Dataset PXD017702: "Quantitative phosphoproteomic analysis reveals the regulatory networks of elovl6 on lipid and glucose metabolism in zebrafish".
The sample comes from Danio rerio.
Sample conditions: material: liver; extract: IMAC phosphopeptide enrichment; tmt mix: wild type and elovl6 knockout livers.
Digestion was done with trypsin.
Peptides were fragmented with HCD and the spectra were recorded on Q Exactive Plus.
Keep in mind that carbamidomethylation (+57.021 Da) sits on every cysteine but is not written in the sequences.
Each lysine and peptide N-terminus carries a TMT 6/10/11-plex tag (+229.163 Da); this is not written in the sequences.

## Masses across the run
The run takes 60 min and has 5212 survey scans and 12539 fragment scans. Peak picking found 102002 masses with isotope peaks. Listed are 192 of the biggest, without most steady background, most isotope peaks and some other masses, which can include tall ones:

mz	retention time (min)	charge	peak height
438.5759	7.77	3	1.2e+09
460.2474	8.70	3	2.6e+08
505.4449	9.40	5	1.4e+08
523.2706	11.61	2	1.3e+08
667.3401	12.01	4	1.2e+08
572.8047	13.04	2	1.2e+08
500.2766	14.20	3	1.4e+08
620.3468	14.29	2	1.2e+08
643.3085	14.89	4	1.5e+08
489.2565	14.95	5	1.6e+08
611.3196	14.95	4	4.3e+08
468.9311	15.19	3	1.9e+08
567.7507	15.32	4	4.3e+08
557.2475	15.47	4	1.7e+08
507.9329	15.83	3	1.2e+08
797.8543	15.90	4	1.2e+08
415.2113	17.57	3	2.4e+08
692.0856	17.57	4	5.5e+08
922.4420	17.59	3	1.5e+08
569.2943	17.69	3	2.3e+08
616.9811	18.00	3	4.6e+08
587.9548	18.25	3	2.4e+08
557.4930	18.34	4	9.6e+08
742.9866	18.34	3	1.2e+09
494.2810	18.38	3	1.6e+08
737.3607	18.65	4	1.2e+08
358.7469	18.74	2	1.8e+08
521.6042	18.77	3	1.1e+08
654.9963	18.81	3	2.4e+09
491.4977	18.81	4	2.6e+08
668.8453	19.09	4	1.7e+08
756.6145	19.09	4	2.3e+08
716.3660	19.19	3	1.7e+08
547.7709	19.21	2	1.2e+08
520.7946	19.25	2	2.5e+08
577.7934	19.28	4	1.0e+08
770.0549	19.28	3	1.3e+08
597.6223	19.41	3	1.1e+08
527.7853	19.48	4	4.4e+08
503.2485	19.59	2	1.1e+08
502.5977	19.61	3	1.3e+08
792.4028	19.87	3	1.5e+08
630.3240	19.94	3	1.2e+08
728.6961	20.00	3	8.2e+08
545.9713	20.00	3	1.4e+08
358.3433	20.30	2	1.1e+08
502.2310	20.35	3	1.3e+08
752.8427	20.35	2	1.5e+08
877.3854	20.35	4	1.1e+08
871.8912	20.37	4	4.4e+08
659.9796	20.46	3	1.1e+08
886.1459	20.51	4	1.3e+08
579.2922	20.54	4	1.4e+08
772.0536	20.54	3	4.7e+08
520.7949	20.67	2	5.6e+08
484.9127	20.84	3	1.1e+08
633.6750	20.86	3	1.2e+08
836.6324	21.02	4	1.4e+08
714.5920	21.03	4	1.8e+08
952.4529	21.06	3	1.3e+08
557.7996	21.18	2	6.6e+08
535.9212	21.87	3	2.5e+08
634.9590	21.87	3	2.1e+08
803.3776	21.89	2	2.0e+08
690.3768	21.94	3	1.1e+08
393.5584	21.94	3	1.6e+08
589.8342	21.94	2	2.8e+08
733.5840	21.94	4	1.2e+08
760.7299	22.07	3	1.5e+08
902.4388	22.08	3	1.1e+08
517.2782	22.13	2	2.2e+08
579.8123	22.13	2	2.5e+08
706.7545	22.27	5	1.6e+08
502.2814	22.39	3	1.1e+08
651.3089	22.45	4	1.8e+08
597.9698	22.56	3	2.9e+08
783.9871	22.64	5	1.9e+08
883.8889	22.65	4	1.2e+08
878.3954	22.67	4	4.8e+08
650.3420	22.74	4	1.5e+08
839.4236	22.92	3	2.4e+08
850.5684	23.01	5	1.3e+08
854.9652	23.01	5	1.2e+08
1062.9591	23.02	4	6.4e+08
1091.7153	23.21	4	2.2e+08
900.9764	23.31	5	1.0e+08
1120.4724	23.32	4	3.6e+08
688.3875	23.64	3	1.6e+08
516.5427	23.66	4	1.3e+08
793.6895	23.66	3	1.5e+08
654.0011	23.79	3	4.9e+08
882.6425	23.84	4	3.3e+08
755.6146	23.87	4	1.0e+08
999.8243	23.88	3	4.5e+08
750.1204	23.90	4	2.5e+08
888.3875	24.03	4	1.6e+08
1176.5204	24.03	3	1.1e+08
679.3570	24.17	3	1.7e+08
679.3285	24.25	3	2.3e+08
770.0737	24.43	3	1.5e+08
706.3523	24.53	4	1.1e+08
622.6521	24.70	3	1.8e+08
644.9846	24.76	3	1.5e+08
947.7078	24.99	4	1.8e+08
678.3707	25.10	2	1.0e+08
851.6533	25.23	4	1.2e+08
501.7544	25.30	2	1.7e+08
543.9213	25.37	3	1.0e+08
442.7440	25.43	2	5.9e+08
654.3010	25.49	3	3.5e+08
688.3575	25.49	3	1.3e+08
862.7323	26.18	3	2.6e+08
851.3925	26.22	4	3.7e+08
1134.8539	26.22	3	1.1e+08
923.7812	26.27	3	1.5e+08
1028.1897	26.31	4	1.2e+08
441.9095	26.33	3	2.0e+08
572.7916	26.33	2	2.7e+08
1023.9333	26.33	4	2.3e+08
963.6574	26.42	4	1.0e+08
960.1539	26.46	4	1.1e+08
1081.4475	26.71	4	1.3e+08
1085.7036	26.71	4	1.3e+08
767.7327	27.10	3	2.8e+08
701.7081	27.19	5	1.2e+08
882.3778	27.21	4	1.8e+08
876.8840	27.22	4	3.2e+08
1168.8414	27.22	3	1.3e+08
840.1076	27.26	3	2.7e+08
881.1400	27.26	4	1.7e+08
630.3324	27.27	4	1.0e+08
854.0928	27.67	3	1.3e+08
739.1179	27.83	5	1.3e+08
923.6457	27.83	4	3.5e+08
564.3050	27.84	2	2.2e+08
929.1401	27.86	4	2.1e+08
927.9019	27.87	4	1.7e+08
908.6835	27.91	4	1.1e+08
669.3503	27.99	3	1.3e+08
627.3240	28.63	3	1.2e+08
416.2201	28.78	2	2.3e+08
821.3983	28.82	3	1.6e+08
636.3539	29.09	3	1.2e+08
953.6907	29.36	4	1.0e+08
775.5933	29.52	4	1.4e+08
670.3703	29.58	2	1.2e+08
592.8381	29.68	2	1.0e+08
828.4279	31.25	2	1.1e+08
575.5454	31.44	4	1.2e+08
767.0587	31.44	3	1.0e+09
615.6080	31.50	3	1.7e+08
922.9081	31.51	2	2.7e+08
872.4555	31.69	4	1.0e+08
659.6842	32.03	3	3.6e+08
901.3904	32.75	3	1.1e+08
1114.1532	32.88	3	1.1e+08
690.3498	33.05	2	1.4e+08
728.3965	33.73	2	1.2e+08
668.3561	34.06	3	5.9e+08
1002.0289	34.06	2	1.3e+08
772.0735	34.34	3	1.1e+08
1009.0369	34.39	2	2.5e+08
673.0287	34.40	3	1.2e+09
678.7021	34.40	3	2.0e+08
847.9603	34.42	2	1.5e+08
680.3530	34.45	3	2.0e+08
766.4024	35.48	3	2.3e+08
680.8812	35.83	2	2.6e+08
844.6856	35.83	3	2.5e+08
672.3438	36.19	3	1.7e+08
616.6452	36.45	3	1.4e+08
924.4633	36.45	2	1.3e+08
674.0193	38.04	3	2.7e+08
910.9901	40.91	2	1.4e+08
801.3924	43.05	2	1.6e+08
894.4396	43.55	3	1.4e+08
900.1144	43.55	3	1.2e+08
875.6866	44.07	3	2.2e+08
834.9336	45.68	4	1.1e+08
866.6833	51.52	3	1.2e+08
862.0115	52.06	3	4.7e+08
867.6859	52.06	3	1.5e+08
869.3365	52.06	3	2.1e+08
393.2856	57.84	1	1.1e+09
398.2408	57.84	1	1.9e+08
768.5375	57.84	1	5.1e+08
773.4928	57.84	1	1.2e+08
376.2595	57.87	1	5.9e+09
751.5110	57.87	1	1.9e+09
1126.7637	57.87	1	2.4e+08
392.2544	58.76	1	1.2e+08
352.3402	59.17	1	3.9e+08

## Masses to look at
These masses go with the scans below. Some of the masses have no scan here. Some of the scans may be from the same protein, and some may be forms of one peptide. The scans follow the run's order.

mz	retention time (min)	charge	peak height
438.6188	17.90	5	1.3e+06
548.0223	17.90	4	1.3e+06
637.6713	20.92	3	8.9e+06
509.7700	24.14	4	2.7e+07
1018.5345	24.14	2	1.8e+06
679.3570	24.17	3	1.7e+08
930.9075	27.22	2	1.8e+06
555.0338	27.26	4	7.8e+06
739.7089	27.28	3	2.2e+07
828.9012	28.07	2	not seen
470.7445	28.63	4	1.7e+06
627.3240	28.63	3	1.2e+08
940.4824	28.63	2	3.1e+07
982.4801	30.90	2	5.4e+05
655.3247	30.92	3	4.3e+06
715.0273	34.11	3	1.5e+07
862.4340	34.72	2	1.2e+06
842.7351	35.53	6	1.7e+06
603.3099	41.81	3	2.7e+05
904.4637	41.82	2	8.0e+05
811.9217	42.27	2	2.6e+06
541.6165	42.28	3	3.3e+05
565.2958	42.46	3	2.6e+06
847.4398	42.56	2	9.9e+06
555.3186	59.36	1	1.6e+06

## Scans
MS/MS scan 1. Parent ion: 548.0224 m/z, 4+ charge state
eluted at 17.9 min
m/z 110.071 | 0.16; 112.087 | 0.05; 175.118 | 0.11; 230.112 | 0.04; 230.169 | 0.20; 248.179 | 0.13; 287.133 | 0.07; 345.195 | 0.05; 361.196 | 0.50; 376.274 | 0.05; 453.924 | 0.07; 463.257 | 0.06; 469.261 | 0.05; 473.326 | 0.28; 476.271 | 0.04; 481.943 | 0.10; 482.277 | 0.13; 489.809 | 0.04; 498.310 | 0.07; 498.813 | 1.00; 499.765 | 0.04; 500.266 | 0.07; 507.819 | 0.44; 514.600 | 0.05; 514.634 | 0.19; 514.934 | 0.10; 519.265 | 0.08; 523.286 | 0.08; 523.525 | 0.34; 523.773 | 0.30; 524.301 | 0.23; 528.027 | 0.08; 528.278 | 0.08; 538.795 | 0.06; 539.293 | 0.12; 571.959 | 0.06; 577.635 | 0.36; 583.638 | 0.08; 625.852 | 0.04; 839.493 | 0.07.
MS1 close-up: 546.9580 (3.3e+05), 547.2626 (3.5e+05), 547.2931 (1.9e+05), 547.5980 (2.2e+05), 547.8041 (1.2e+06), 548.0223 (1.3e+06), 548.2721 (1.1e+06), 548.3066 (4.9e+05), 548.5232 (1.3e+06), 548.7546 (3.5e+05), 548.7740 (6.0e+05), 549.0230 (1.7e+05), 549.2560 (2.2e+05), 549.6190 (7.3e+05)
Matches: {"DKRGS(ph)HEHLDDWR": 0.90}
Source protein: Neurabin-1 (ppp1r9a, A0A8M3AVP7)
Annotation: 110.07 is Imm-H, 112.09 is Imm-R-17, 175.12 is y1, 230.17 is intact tag, 345.20 is b1, 361.20 is y2, 523.53 is precursor-98^4, 523.77 is precursor-98^4 isotope, 571.96 is b10^3, 625.85 is b7-98^2

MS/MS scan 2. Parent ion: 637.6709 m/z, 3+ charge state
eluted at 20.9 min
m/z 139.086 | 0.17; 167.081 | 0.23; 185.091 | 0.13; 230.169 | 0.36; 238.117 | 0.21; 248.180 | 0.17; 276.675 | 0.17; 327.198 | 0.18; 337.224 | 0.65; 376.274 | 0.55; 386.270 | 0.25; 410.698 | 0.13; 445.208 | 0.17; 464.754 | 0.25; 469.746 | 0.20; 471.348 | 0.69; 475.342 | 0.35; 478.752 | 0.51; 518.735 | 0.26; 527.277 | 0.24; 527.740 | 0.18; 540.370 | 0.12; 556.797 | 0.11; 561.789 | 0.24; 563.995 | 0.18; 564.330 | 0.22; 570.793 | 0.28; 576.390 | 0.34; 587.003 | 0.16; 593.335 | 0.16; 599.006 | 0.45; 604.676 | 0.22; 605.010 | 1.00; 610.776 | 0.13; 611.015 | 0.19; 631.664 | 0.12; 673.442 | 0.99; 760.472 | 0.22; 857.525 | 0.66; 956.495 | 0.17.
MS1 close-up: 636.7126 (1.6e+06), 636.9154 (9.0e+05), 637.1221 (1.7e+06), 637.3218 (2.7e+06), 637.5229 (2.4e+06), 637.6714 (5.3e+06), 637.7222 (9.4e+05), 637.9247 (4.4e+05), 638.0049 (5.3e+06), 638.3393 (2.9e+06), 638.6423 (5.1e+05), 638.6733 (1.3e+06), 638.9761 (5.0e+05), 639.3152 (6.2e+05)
Matches: {"RPS(ph)TSSEPSPTVK": 0.90, "RPST(ph)SSEPSPTVK": 0.05}
The fragments leave the site open.
Source protein: Cytospin-A (specc1la, Q2KN93)
Annotation (top candidate): 167.08 is internal PS-18, 185.09 is internal PS, 230.17 is intact tag, 276.68 is b3-98^2, 327.20 is b4-98^2, 337.22 is y4^2, 376.27 is y1, 386.27 is b1, 410.70 is b5-18^2, 475.34 is y2, 478.75 is b7-98^2, 518.74 is b7-18^2, 527.28 is b8-98^2, 527.74 is b7^2, 570.79 is b9-98^2, 576.39 is y3, 605.01 is precursor-98^3, 610.78 is b9-18^2, 631.66 is precursor-18^3, 673.44 is y4, 760.47 is y5, 857.53 is y6, 956.50 is b7-98

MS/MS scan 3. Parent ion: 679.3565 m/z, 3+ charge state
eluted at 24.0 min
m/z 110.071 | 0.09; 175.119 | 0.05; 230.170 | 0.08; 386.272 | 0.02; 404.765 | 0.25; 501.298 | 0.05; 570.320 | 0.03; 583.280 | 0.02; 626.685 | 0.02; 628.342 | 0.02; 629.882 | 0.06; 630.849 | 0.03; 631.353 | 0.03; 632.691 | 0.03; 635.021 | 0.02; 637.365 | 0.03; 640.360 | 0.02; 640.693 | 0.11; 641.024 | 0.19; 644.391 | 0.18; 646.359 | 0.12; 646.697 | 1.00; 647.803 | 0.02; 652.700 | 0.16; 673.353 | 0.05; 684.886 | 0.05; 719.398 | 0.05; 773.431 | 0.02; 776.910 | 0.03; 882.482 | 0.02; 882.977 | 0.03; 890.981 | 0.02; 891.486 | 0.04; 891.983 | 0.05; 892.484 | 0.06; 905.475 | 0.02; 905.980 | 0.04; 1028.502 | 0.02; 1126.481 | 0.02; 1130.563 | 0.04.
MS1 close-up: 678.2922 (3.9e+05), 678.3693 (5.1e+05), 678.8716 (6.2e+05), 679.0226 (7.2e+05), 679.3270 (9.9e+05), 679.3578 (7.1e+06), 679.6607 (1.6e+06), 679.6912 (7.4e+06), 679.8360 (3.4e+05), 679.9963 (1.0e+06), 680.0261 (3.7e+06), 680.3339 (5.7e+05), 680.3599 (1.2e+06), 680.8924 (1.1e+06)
Matches: {"RDS(ph)LTGSSDLYKR": 0.90}
Source protein: Pumilio homolog 1 (pum1, S6B5C2)
Annotation: 175.12 is y1, 230.17 is intact tag, 386.27 is b1, 404.77 is y4^2, 501.30 is b2, 570.32 is b3-98, 628.34 is y9^2, 646.70 is precursor-98^3, 673.35 is precursor-18^3, 684.89 is y10^2, 719.40 is y11-98^2, 776.91 is y12-98^2, 882.48 is b12-98^2, 882.98 is b12-98^2 isotope, 1130.56 is b9-98

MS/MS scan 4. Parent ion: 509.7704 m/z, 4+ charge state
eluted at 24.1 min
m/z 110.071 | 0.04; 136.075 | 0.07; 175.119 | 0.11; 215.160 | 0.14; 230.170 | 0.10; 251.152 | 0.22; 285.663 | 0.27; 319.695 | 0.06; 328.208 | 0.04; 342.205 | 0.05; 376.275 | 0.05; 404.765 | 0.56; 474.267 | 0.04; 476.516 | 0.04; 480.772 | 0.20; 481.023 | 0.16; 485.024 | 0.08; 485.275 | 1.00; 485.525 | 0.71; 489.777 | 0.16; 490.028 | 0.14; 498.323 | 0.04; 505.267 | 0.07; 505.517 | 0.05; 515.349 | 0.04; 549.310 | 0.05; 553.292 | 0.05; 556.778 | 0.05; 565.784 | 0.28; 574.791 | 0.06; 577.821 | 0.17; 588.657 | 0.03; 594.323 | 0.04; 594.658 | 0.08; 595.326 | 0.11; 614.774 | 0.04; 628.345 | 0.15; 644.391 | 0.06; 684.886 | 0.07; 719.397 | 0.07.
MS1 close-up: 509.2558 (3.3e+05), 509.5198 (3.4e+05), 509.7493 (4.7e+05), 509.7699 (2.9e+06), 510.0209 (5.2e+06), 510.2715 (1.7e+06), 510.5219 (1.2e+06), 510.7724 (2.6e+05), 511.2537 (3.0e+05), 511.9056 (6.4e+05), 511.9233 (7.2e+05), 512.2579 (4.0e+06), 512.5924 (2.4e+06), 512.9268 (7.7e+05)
Same neutral mass as scan 3, at another charge and at about the same time. Shared peaks include scan 3's y1, y4^2, y9^2 and y10^2.
Matches: {"RDS(ph)LTGSSDLYKR": 0.99}
Source protein: Pumilio homolog 1 (pum1, S6B5C2)
Annotation: 136.08 is Imm-Y, 175.12 is y1, 230.17 is intact tag, 251.15 is b2^2, 285.66 is b3-98^2, 342.21 is b4-98^2, 404.77 is y4^2, 485.28 is precursor-98^4, 485.53 is precursor-98^4 isotope, 505.27 is precursor-18^4, 505.52 is precursor-17^4, 515.35 is y2-17, 549.31 is y7^2, 565.78 is b9-98^2, 577.82 is y8^2, 614.77 is b9^2, 628.35 is y9^2, 684.89 is y10^2, 719.40 is y11-98^2

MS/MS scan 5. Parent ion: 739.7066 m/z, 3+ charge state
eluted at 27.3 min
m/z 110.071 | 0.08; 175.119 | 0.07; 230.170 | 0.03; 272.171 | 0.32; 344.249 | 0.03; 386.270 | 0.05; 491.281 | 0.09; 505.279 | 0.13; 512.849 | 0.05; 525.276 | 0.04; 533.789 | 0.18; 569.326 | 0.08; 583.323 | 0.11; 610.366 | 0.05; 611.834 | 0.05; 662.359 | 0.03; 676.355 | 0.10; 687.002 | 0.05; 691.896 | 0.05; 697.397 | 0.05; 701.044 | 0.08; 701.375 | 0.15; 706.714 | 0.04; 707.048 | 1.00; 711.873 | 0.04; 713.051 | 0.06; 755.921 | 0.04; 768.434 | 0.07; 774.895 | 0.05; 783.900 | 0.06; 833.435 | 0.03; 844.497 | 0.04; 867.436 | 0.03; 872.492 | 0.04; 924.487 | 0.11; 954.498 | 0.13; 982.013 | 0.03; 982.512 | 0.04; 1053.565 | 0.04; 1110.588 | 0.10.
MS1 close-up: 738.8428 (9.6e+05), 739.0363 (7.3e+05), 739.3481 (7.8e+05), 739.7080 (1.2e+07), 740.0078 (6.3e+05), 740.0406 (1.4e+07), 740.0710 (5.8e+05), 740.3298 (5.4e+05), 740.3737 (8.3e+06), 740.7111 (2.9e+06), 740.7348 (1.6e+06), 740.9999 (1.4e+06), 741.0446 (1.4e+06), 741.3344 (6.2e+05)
Matches: {"RPGQGFHGVGEAGSVLS(ph)PR": 0.95}
Source protein: Pumilio homolog 1 (pum1, S6B5C2)
Annotation: 110.07 is Imm-H, 175.12 is y1, 230.17 is intact tag, 272.17 is y2, 386.27 is b1, 505.28 is b7^2, 525.28 is b8-17^2, 533.79 is b8^2, 583.32 is b9^2, 611.83 is b10^2, 676.36 is b11^2, 697.40 is y7-98, 707.05 is precursor-98^3, 711.87 is b12^2, 768.43 is y8-98, 774.90 is b14-18^2, 783.90 is b14^2, 833.44 is b15^2, 844.50 is a6, 867.44 is y18-98^2, 872.49 is b6, 924.49 is b17-98^2, 954.50 is y10-98, 1053.57 is y11-98, 1110.59 is y12-98

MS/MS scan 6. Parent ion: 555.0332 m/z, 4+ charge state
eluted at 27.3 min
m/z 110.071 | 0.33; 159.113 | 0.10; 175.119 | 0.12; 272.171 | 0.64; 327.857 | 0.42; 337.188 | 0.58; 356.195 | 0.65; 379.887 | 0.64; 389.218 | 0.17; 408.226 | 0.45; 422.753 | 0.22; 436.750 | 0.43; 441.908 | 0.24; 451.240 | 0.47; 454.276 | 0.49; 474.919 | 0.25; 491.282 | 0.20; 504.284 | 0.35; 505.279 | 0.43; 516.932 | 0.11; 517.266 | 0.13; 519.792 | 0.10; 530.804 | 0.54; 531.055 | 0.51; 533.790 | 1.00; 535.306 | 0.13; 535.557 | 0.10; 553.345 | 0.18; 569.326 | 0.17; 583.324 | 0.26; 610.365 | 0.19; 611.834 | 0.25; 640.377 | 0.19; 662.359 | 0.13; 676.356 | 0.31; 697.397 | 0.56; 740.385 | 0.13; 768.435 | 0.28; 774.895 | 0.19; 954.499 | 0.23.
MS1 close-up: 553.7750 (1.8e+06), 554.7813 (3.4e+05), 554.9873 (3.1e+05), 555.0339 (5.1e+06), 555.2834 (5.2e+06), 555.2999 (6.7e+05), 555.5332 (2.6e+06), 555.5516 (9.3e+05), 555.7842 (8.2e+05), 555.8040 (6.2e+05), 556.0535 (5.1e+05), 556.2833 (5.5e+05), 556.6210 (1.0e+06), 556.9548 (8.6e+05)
The same neutral mass as scan 5, at another charge and at about the same time. Shared peaks include that scan's b7^2, b8^2, b9^2, b10^2, b11^2, y1 and y2.
Matches: {"RPGQGFHGVGEAGSVLS(ph)PR": 0.98}
Source protein: Pumilio homolog 1 (pum1, S6B5C2)
Annotation: 110.07 is Imm-H, 175.12 is y1, 272.17 is y2, 337.19 is b7^3, 356.20 is b8^3, 389.22 is b9^3, 408.23 is b10^3, 436.75 is b6^2, 451.24 is b11^3, 454.28 is y4-98, 474.92 is b12^3, 505.28 is b7^2, 533.79 is b8^2, 553.35 is y5-98, 583.32 is b9^2, 611.83 is b10^2, 640.38 is y6-98, 676.36 is b11^2, 697.40 is y7-98, 740.39 is b13^2, 768.44 is y8-98, 774.90 is b14-18^2, 954.50 is y10-98

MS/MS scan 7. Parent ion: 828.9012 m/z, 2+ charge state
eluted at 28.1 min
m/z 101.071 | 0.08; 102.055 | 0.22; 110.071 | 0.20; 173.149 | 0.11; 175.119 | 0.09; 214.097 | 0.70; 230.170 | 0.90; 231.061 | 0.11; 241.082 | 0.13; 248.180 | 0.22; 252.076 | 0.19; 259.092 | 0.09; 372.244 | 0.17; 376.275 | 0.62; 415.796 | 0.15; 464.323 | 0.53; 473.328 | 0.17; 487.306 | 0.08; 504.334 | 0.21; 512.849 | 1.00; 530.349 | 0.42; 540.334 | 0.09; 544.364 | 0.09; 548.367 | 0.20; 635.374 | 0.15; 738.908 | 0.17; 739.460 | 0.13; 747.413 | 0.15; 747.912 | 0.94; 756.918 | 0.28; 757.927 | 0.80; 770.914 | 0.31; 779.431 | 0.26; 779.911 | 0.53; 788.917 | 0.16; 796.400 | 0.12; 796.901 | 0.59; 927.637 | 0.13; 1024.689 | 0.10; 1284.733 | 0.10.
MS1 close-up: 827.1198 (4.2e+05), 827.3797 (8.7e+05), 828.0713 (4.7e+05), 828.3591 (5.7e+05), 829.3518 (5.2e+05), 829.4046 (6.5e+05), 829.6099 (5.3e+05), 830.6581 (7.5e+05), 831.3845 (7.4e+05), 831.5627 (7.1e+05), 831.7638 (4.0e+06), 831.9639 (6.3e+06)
Matches: {"M(ox)S(ph)TTGDSLYK": 0.30, "M(ox)ST(ph)TGDSLYK": 0.20, "M(ox)STT(ph)GDSLYK": 0.10, "none of these": 0.40}
The fragments leave the site open.
Source protein: DnaJ (Hsp40) homolog, subfamily C, member 5 gamma a (dnajc5ga, Q7ZW85), if the peptide is right
Annotation (top candidate): 230.17 is intact tag, 376.28 is y1, 739.46 is y4, 779.91 is precursor-98^2, 796.90 is precursor-64^2

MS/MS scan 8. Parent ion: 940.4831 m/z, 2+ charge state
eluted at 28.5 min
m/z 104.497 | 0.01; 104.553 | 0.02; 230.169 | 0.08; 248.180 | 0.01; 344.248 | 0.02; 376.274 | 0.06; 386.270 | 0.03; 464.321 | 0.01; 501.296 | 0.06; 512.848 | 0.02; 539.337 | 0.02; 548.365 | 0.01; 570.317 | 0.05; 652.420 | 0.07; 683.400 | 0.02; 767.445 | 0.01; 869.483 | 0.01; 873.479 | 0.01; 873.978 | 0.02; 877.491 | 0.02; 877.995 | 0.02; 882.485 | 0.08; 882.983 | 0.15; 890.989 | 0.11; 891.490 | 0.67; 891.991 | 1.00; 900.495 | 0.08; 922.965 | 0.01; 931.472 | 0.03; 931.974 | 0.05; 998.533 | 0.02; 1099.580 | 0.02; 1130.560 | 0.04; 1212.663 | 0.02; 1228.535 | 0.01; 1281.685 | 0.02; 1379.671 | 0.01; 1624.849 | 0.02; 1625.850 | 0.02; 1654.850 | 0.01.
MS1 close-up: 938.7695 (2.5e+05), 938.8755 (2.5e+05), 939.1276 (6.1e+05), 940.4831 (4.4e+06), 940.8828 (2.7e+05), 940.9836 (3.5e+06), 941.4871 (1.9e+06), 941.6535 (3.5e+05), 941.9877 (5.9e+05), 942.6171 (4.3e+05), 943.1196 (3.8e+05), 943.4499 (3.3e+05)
Matches: {"RDS(ph)LTGSSDLYK": 0.99}
Source protein: Pumilio homolog 1 (pum1, S6B5C2)
Annotation: 230.17 is intact tag, 376.27 is y1, 386.27 is b1, 501.30 is b2, 539.34 is y2, 570.32 is b3-98, 652.42 is y3, 683.40 is b4-98, 767.45 is y4, 891.49 is precursor-98^2, 891.99 is precursor-98^2 isotope, 931.47 is precursor-18^2, 931.97 is precursor-18^2 isotope, 998.53 is y7, 1099.58 is y8, 1130.56 is b9-98, 1212.66 is y9, 1228.54 is b9, 1281.69 is y10-98, 1379.67 is y10

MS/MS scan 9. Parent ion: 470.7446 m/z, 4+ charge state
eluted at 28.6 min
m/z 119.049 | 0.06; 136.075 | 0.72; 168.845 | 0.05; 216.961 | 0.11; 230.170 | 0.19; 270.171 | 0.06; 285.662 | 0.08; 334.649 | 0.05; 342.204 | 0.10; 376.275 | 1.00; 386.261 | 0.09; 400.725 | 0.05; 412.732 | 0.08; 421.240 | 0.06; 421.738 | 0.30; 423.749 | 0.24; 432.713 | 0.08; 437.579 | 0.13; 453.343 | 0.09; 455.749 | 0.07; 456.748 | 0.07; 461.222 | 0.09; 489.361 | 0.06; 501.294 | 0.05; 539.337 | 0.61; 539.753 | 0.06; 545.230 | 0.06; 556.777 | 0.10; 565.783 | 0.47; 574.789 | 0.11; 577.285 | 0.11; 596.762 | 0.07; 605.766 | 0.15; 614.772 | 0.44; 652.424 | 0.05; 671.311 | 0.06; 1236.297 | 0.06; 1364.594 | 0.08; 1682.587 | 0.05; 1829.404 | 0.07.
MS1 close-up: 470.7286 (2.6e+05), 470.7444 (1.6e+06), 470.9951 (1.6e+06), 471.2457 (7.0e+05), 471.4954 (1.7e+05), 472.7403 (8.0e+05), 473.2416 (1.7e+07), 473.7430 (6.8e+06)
Same neutral mass as scan 8, in a different charge state and at about the same time. The peaks in common include scan 8's b2, y1, y2 and y3.
Matches: {"RDS(ph)LTGSSDLYK": 0.99}
Source protein: Pumilio homolog 1 (pum1, S6B5C2)
Annotation: 136.08 is Imm-Y, 230.17 is intact tag, 270.17 is y2^2, 285.66 is b3-98^2, 334.65 is b3^2, 342.20 is b4-98^2, 376.28 is y1, 421.24 is b6-98^2, 432.71 is b5-18^2, 461.22 is b6-18^2, 501.29 is b2, 539.34 is y2, 565.78 is b9-98^2, 605.77 is b9-18^2, 614.77 is b9^2, 652.42 is y3, 671.31 is b10^2

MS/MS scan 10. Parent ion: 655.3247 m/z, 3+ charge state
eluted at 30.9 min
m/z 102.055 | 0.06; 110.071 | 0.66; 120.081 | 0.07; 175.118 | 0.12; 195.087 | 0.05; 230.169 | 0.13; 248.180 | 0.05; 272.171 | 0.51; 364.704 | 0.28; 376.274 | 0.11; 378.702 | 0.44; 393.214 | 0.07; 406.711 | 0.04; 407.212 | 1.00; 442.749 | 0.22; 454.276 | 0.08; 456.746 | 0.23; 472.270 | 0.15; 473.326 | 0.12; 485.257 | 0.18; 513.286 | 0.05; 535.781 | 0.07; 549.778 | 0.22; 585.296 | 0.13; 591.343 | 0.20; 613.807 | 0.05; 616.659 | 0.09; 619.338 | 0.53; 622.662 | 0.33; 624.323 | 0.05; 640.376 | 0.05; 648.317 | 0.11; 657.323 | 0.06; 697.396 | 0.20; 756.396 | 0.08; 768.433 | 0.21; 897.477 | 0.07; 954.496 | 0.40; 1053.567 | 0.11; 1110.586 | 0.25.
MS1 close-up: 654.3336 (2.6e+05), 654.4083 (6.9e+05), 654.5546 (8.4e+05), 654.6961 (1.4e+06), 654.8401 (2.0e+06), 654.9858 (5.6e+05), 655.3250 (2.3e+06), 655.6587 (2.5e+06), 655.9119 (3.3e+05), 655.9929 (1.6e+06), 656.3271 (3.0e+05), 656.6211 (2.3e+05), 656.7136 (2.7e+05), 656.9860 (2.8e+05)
Relative to scan 5, the neutral mass is about 253.15 Da lighter. Recurring here: that scan's y1 and y2. Shifted by that mass, divided by the ion's charge: that scan's b6 to 619.34 (b4 here), b7^2 to 378.70 (b5^2 here), b8^2 to 407.21 (b6^2 here), b9^2 to 456.75 (b7^2 here), b10^2 to 485.26 (b8^2 here).
Matches: {"GQGFHGVGEAGSVLS(ph)PR": 0.98}
Source protein: Pumilio homolog 1 (pum1, S6B5C2)
Annotation: 102.06 is Imm-E, 110.07 is Imm-H, 120.08 is Imm-F, 175.12 is y1, 195.09 is internal HG, 230.17 is intact tag, 272.17 is y2, 378.70 is b5^2, 407.21 is b6^2, 454.28 is y4-98, 456.75 is b7^2, 472.27 is b3, 485.26 is b8^2, 549.78 is b9^2, 585.30 is b10^2, 591.34 is a4, 613.81 is b11^2, 619.34 is b4, 622.66 is precursor-98^3, 624.32 is y13-98^2, 640.38 is y6-98, 648.32 is b12-18^2, 657.32 is b12^2, 697.40 is y7-98, 756.40 is b5, 768.43 is y8-98, 897.48 is y9-98, 954.50 is y10-98, 1053.57 is y11-98, 1110.59 is y12-98

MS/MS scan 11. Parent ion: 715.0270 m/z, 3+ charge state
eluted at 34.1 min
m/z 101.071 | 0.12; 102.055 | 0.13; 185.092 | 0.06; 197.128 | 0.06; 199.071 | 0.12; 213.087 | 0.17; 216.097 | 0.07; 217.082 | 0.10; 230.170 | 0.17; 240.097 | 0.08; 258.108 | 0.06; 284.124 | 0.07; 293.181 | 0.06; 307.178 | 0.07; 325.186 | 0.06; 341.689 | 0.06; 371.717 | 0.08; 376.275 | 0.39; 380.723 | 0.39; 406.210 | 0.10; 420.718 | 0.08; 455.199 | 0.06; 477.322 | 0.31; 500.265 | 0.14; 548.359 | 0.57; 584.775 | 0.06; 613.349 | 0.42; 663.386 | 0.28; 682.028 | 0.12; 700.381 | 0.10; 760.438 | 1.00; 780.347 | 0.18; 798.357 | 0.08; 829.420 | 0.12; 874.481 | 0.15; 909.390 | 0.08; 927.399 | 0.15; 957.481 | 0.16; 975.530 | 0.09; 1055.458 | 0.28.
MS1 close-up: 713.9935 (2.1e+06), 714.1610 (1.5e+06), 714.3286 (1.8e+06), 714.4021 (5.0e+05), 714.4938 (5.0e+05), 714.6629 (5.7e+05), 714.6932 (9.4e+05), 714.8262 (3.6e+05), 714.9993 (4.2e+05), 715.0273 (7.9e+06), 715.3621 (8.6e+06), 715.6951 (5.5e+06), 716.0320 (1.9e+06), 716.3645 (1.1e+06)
Matches: {"SNS(ph)LSEQLTNPDATK": 0.75, "S(ph)NSLSEQLTNPDATK": 0.25}
The fragments leave the site open.
Source protein: peptidylprolyl isomerase (fkbp15b, A0A0R4IUL0)
Annotation (top candidate): 101.07 is Imm-Q, 102.06 is Imm-E, 185.09 is internal PD-28, 199.07 is internal SE-18, 213.09 is internal PD, 216.10 is internal TN, 217.08 is internal SE, 230.17 is intact tag, 240.10 is internal EQ-18, 258.11 is internal EQ, 284.12 is internal PDA, 371.72 is y5-18^2, 376.28 is y1, 380.72 is y5^2, 477.32 is y2, 500.27 is b3-98, 548.36 is y3, 613.35 is b4-98, 663.39 is y4, 700.38 is b5-98, 760.44 is y5, 780.35 is b5-18, 798.36 is b5, 829.42 is b6-98, 874.48 is y6, 909.39 is b6-18, 927.40 is b6, 957.48 is b7-98, 975.53 is y7, 1055.46 is b7

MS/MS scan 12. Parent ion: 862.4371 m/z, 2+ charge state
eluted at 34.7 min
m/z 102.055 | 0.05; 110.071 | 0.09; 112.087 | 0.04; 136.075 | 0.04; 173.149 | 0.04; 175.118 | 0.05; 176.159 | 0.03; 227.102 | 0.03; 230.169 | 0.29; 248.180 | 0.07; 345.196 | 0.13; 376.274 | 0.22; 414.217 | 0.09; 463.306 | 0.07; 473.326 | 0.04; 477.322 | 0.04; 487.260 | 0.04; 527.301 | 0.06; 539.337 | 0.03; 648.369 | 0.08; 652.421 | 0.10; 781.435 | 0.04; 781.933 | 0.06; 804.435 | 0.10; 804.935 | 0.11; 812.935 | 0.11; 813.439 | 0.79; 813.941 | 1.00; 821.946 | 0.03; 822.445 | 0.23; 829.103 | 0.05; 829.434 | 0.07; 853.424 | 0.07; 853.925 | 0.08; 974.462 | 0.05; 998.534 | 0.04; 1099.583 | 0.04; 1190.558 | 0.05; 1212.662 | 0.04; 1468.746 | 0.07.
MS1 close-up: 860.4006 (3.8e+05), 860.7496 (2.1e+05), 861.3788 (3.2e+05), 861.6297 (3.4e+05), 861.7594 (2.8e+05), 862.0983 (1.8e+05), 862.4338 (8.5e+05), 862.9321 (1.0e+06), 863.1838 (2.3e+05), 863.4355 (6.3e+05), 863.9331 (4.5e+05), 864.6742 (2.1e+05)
Relative to scan 9, the neutral mass is about 156.09 Da lighter. Shared peaks include scan 9's y1, y2 and y3. Moved by the same mass: that scan's b2 to 345.20 (b1 here).
Matches: {"DS(ph)LTGSSDLYK": 0.90}
Source protein: Pumilio homolog 1 (pum1, S6B5C2)
Annotation: 136.08 is Imm-Y, 230.17 is intact tag, 345.20 is b1, 376.27 is y1, 414.22 is b2-98, 527.30 is b3-98, 539.34 is y2, 652.42 is y3, 813.44 is precursor-98^2, 813.94 is precursor-98^2 isotope, 853.42 is precursor-18^2, 853.93 is precursor-18^2 isotope, 974.46 is b8-98, 998.53 is y7, 1099.58 is y8, 1212.66 is y9

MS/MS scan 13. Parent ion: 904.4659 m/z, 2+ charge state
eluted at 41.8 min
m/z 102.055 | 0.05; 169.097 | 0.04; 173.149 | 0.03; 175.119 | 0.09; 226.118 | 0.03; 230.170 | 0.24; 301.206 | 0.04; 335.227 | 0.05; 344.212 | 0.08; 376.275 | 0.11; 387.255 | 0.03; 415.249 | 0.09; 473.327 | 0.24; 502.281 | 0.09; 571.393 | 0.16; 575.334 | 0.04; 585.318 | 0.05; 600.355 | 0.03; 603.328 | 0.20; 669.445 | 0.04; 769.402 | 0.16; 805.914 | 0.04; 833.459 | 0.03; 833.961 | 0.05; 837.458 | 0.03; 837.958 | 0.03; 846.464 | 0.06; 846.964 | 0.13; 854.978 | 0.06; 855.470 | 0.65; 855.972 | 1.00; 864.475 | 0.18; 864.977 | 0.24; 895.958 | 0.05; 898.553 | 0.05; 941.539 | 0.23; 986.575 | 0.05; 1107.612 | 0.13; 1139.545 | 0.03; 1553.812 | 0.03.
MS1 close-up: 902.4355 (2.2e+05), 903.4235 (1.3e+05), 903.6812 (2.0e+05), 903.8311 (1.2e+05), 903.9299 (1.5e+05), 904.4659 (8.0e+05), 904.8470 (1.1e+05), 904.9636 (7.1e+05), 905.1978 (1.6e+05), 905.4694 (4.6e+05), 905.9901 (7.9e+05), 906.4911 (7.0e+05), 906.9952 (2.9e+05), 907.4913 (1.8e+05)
Matches: {"NASTPS(ph)PSADLLGLR": 0.99}
Source protein: AP-2 complex subunit alpha (ap2a1, A0AB32TP30)
Annotation: 175.12 is y1, 230.17 is intact tag, 344.21 is b1, 387.26 is a2, 415.25 is b2, 502.28 is b3, 571.39 is y5, 575.33 is a4, 585.32 is b4-18, 603.33 is b4, 769.40 is b6-98, 855.47 is precursor-98^2, 855.97 is precursor-98^2 isotope, 941.54 is y9, 1107.61 is y11-98, 1139.55 is b10-98

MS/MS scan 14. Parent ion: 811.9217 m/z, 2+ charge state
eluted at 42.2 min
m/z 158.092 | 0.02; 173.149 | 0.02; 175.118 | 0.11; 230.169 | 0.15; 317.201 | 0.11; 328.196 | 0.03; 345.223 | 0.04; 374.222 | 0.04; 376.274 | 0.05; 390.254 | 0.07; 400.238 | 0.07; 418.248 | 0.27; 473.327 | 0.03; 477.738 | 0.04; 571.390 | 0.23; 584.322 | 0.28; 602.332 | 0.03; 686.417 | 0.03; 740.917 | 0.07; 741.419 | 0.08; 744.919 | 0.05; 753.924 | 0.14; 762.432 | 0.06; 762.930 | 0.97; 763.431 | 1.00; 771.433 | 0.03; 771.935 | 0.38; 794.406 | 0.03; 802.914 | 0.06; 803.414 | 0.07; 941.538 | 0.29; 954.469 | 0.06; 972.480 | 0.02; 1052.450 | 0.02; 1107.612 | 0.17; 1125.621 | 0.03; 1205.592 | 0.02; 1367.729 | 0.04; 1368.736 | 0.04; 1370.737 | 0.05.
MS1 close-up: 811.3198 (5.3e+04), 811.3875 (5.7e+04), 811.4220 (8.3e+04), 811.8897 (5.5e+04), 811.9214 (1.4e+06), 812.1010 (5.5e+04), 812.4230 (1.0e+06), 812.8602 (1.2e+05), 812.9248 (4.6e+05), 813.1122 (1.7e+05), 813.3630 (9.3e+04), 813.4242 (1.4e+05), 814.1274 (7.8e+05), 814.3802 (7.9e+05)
Relative to scan 13, the neutral mass is about 185.09 Da lighter. The peaks in common include scan 13's y1, y5 and y9. Moved by the same mass: scan 13's b3 to 317.20 (b1 here), b4 to 418.25 (b2 here).
Matches: {"STPS(ph)PSADLLGLR": 0.95}
Source protein: AP-2 complex subunit alpha (ap2a1, A0AB32TP30)
Annotation: 158.09 is y1-17, 175.12 is y1, 230.17 is intact tag, 317.20 is b1, 328.20 is y3-17, 345.22 is y3, 390.25 is a2, 400.24 is b2-18, 418.25 is b2, 571.39 is y5, 584.32 is b4-98, 686.42 is y6, 762.93 is precursor-98^2, 763.43 is precursor-98^2 isotope, 802.91 is precursor-18^2, 803.41 is precursor-18^2 isotope, 941.54 is y9, 954.47 is b8-98, 1052.45 is b8, 1107.61 is y11-98, 1205.59 is y11

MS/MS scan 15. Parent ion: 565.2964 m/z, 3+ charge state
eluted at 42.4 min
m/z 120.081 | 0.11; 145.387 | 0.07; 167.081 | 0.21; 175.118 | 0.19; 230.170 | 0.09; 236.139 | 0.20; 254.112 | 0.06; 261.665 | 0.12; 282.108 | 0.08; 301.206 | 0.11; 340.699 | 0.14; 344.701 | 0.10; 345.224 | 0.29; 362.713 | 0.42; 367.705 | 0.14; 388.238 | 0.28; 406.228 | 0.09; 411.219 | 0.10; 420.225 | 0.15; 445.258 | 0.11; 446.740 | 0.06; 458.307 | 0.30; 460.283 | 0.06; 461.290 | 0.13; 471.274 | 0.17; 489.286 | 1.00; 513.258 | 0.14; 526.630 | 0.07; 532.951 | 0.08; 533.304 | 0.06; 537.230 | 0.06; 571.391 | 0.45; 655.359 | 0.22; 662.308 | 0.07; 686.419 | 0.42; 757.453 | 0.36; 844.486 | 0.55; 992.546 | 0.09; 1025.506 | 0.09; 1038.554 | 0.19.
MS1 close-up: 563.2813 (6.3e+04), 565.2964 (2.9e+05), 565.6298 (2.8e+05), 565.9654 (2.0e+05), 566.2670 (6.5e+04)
Compared with scan 14, this peptide measures about 71.04 Da heavier. The peaks in common include that scan's y1, y3, y5 and y6. Moved by the same mass: that scan's b1 to 388.24 (b2 here), b2 to 489.29 (b3 here).
Matches: {"ASTPS(ph)PSADLLGLR": 0.95}
Source protein: AP-2 complex subunit alpha (ap2a1, A0AB32TP30)
Annotation: 175.12 is y1, 230.17 is intact tag, 301.21 is b1, 345.22 is y3, 388.24 is b2, 458.31 is y4, 461.29 is a3, 471.27 is y9^2, 489.29 is b3, 571.39 is y5, 655.36 is b5-98, 686.42 is y6, 757.45 is y7, 844.49 is y8, 1025.51 is b9-98

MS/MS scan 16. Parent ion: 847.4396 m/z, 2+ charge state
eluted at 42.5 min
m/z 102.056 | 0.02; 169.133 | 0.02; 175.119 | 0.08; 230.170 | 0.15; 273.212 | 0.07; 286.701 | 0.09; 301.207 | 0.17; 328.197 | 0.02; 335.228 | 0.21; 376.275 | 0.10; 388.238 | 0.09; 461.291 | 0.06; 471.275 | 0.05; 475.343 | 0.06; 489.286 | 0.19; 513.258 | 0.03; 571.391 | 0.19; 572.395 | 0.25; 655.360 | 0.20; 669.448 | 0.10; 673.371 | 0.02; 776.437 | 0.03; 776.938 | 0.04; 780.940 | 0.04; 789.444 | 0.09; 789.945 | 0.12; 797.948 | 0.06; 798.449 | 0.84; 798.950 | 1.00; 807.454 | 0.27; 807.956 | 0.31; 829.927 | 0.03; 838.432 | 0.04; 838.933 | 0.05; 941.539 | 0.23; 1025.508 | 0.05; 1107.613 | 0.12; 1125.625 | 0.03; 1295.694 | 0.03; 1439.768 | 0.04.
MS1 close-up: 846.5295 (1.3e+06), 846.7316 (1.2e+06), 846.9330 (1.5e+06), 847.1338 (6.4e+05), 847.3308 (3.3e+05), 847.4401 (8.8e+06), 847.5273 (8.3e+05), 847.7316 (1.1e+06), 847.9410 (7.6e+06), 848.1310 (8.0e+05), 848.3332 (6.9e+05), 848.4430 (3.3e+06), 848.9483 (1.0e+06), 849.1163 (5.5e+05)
Same neutral mass as scan 15, in a different charge state and at about the same time. Recurring here: that scan's b1, b2, b3, y1, y5 and y9^2.
Matches: {"ASTPS(ph)PSADLLGLR": 0.60, "ASTPSPS(ph)ADLLGLR": 0.30}
The fragments leave the site open.
Source protein: AP-2 complex subunit alpha (ap2a1, A0AB32TP30)
Annotation (top candidate): 175.12 is y1, 230.17 is intact tag, 273.21 is a1, 301.21 is b1, 328.20 is y3-17, 388.24 is b2, 461.29 is a3, 471.28 is y9^2, 489.29 is b3, 571.39 is y5, 655.36 is b5-98, 798.45 is precursor-98^2, 798.95 is precursor-98^2 isotope, 838.43 is precursor-18^2, 838.93 is precursor-18^2 isotope, 941.54 is y9, 1025.51 is b9-98, 1107.61 is y11-98, 1295.69 is y13-98

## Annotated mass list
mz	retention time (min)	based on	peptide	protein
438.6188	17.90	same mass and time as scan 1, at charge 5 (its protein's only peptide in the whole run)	DKRGS(ph)HEHLDDWR	ppp1r9a (rests on one peptide)
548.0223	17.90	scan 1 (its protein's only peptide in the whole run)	DKRGS(ph)HEHLDDWR	ppp1r9a (rests on one peptide)
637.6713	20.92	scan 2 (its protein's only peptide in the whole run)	RPS(ph)TSSEPSPTVK (site uncertain)	specc1la (rests on one peptide)
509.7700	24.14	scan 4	RDS(ph)LTGSSDLYKR	pum1
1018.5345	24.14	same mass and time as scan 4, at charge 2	RDS(ph)LTGSSDLYKR	pum1
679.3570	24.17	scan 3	RDS(ph)LTGSSDLYKR	pum1
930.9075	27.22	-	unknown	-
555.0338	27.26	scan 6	RPGQGFHGVGEAGSVLS(ph)PR	pum1
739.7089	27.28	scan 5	RPGQGFHGVGEAGSVLS(ph)PR	pum1
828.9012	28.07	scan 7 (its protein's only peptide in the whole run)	M(ox)S(ph)TTGDSLYK (only a guess)	dnajc5ga, if the peptide is right (rests on one peptide)
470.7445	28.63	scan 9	RDS(ph)LTGSSDLYK	pum1
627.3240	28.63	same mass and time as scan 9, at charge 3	RDS(ph)LTGSSDLYK	pum1
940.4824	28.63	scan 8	RDS(ph)LTGSSDLYK	pum1
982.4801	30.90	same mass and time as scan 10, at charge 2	GQGFHGVGEAGSVLS(ph)PR	pum1
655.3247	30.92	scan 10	GQGFHGVGEAGSVLS(ph)PR	pum1
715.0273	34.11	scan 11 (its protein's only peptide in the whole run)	SNS(ph)LSEQLTNPDATK (site uncertain)	fkbp15b (rests on one peptide)
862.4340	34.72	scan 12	DS(ph)LTGSSDLYK	pum1
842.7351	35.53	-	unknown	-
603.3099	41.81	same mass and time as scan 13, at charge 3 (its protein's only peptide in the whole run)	NASTPS(ph)PSADLLGLR	ap2a1 (rests on one peptide)
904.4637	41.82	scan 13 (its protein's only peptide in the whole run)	NASTPS(ph)PSADLLGLR	ap2a1 (rests on one peptide)
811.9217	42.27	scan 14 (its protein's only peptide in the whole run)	STPS(ph)PSADLLGLR	ap2a1 (rests on one peptide)
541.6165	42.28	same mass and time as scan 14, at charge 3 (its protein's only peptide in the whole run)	STPS(ph)PSADLLGLR	ap2a1 (rests on one peptide)
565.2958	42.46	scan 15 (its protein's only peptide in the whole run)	ASTPS(ph)PSADLLGLR	ap2a1 (rests on one peptide)
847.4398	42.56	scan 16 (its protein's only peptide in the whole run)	ASTPS(ph)PSADLLGLR (site uncertain)	ap2a1 (rests on one peptide)
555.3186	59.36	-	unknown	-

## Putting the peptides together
- Scans 3, 4, 5, 6, 8, 9, 10 and 12: 5 peptides of Pumilio homolog 1 (pum1, S6B5C2). These scans cover residues 172-190 and 670-682 of its 1152 residues.
- Scans 13, 14, 15 and 16: 3 peptides of AP-2 complex subunit alpha (ap2a1, A0AB32TP30). These scans cover residues 658-672 of its 980 residues.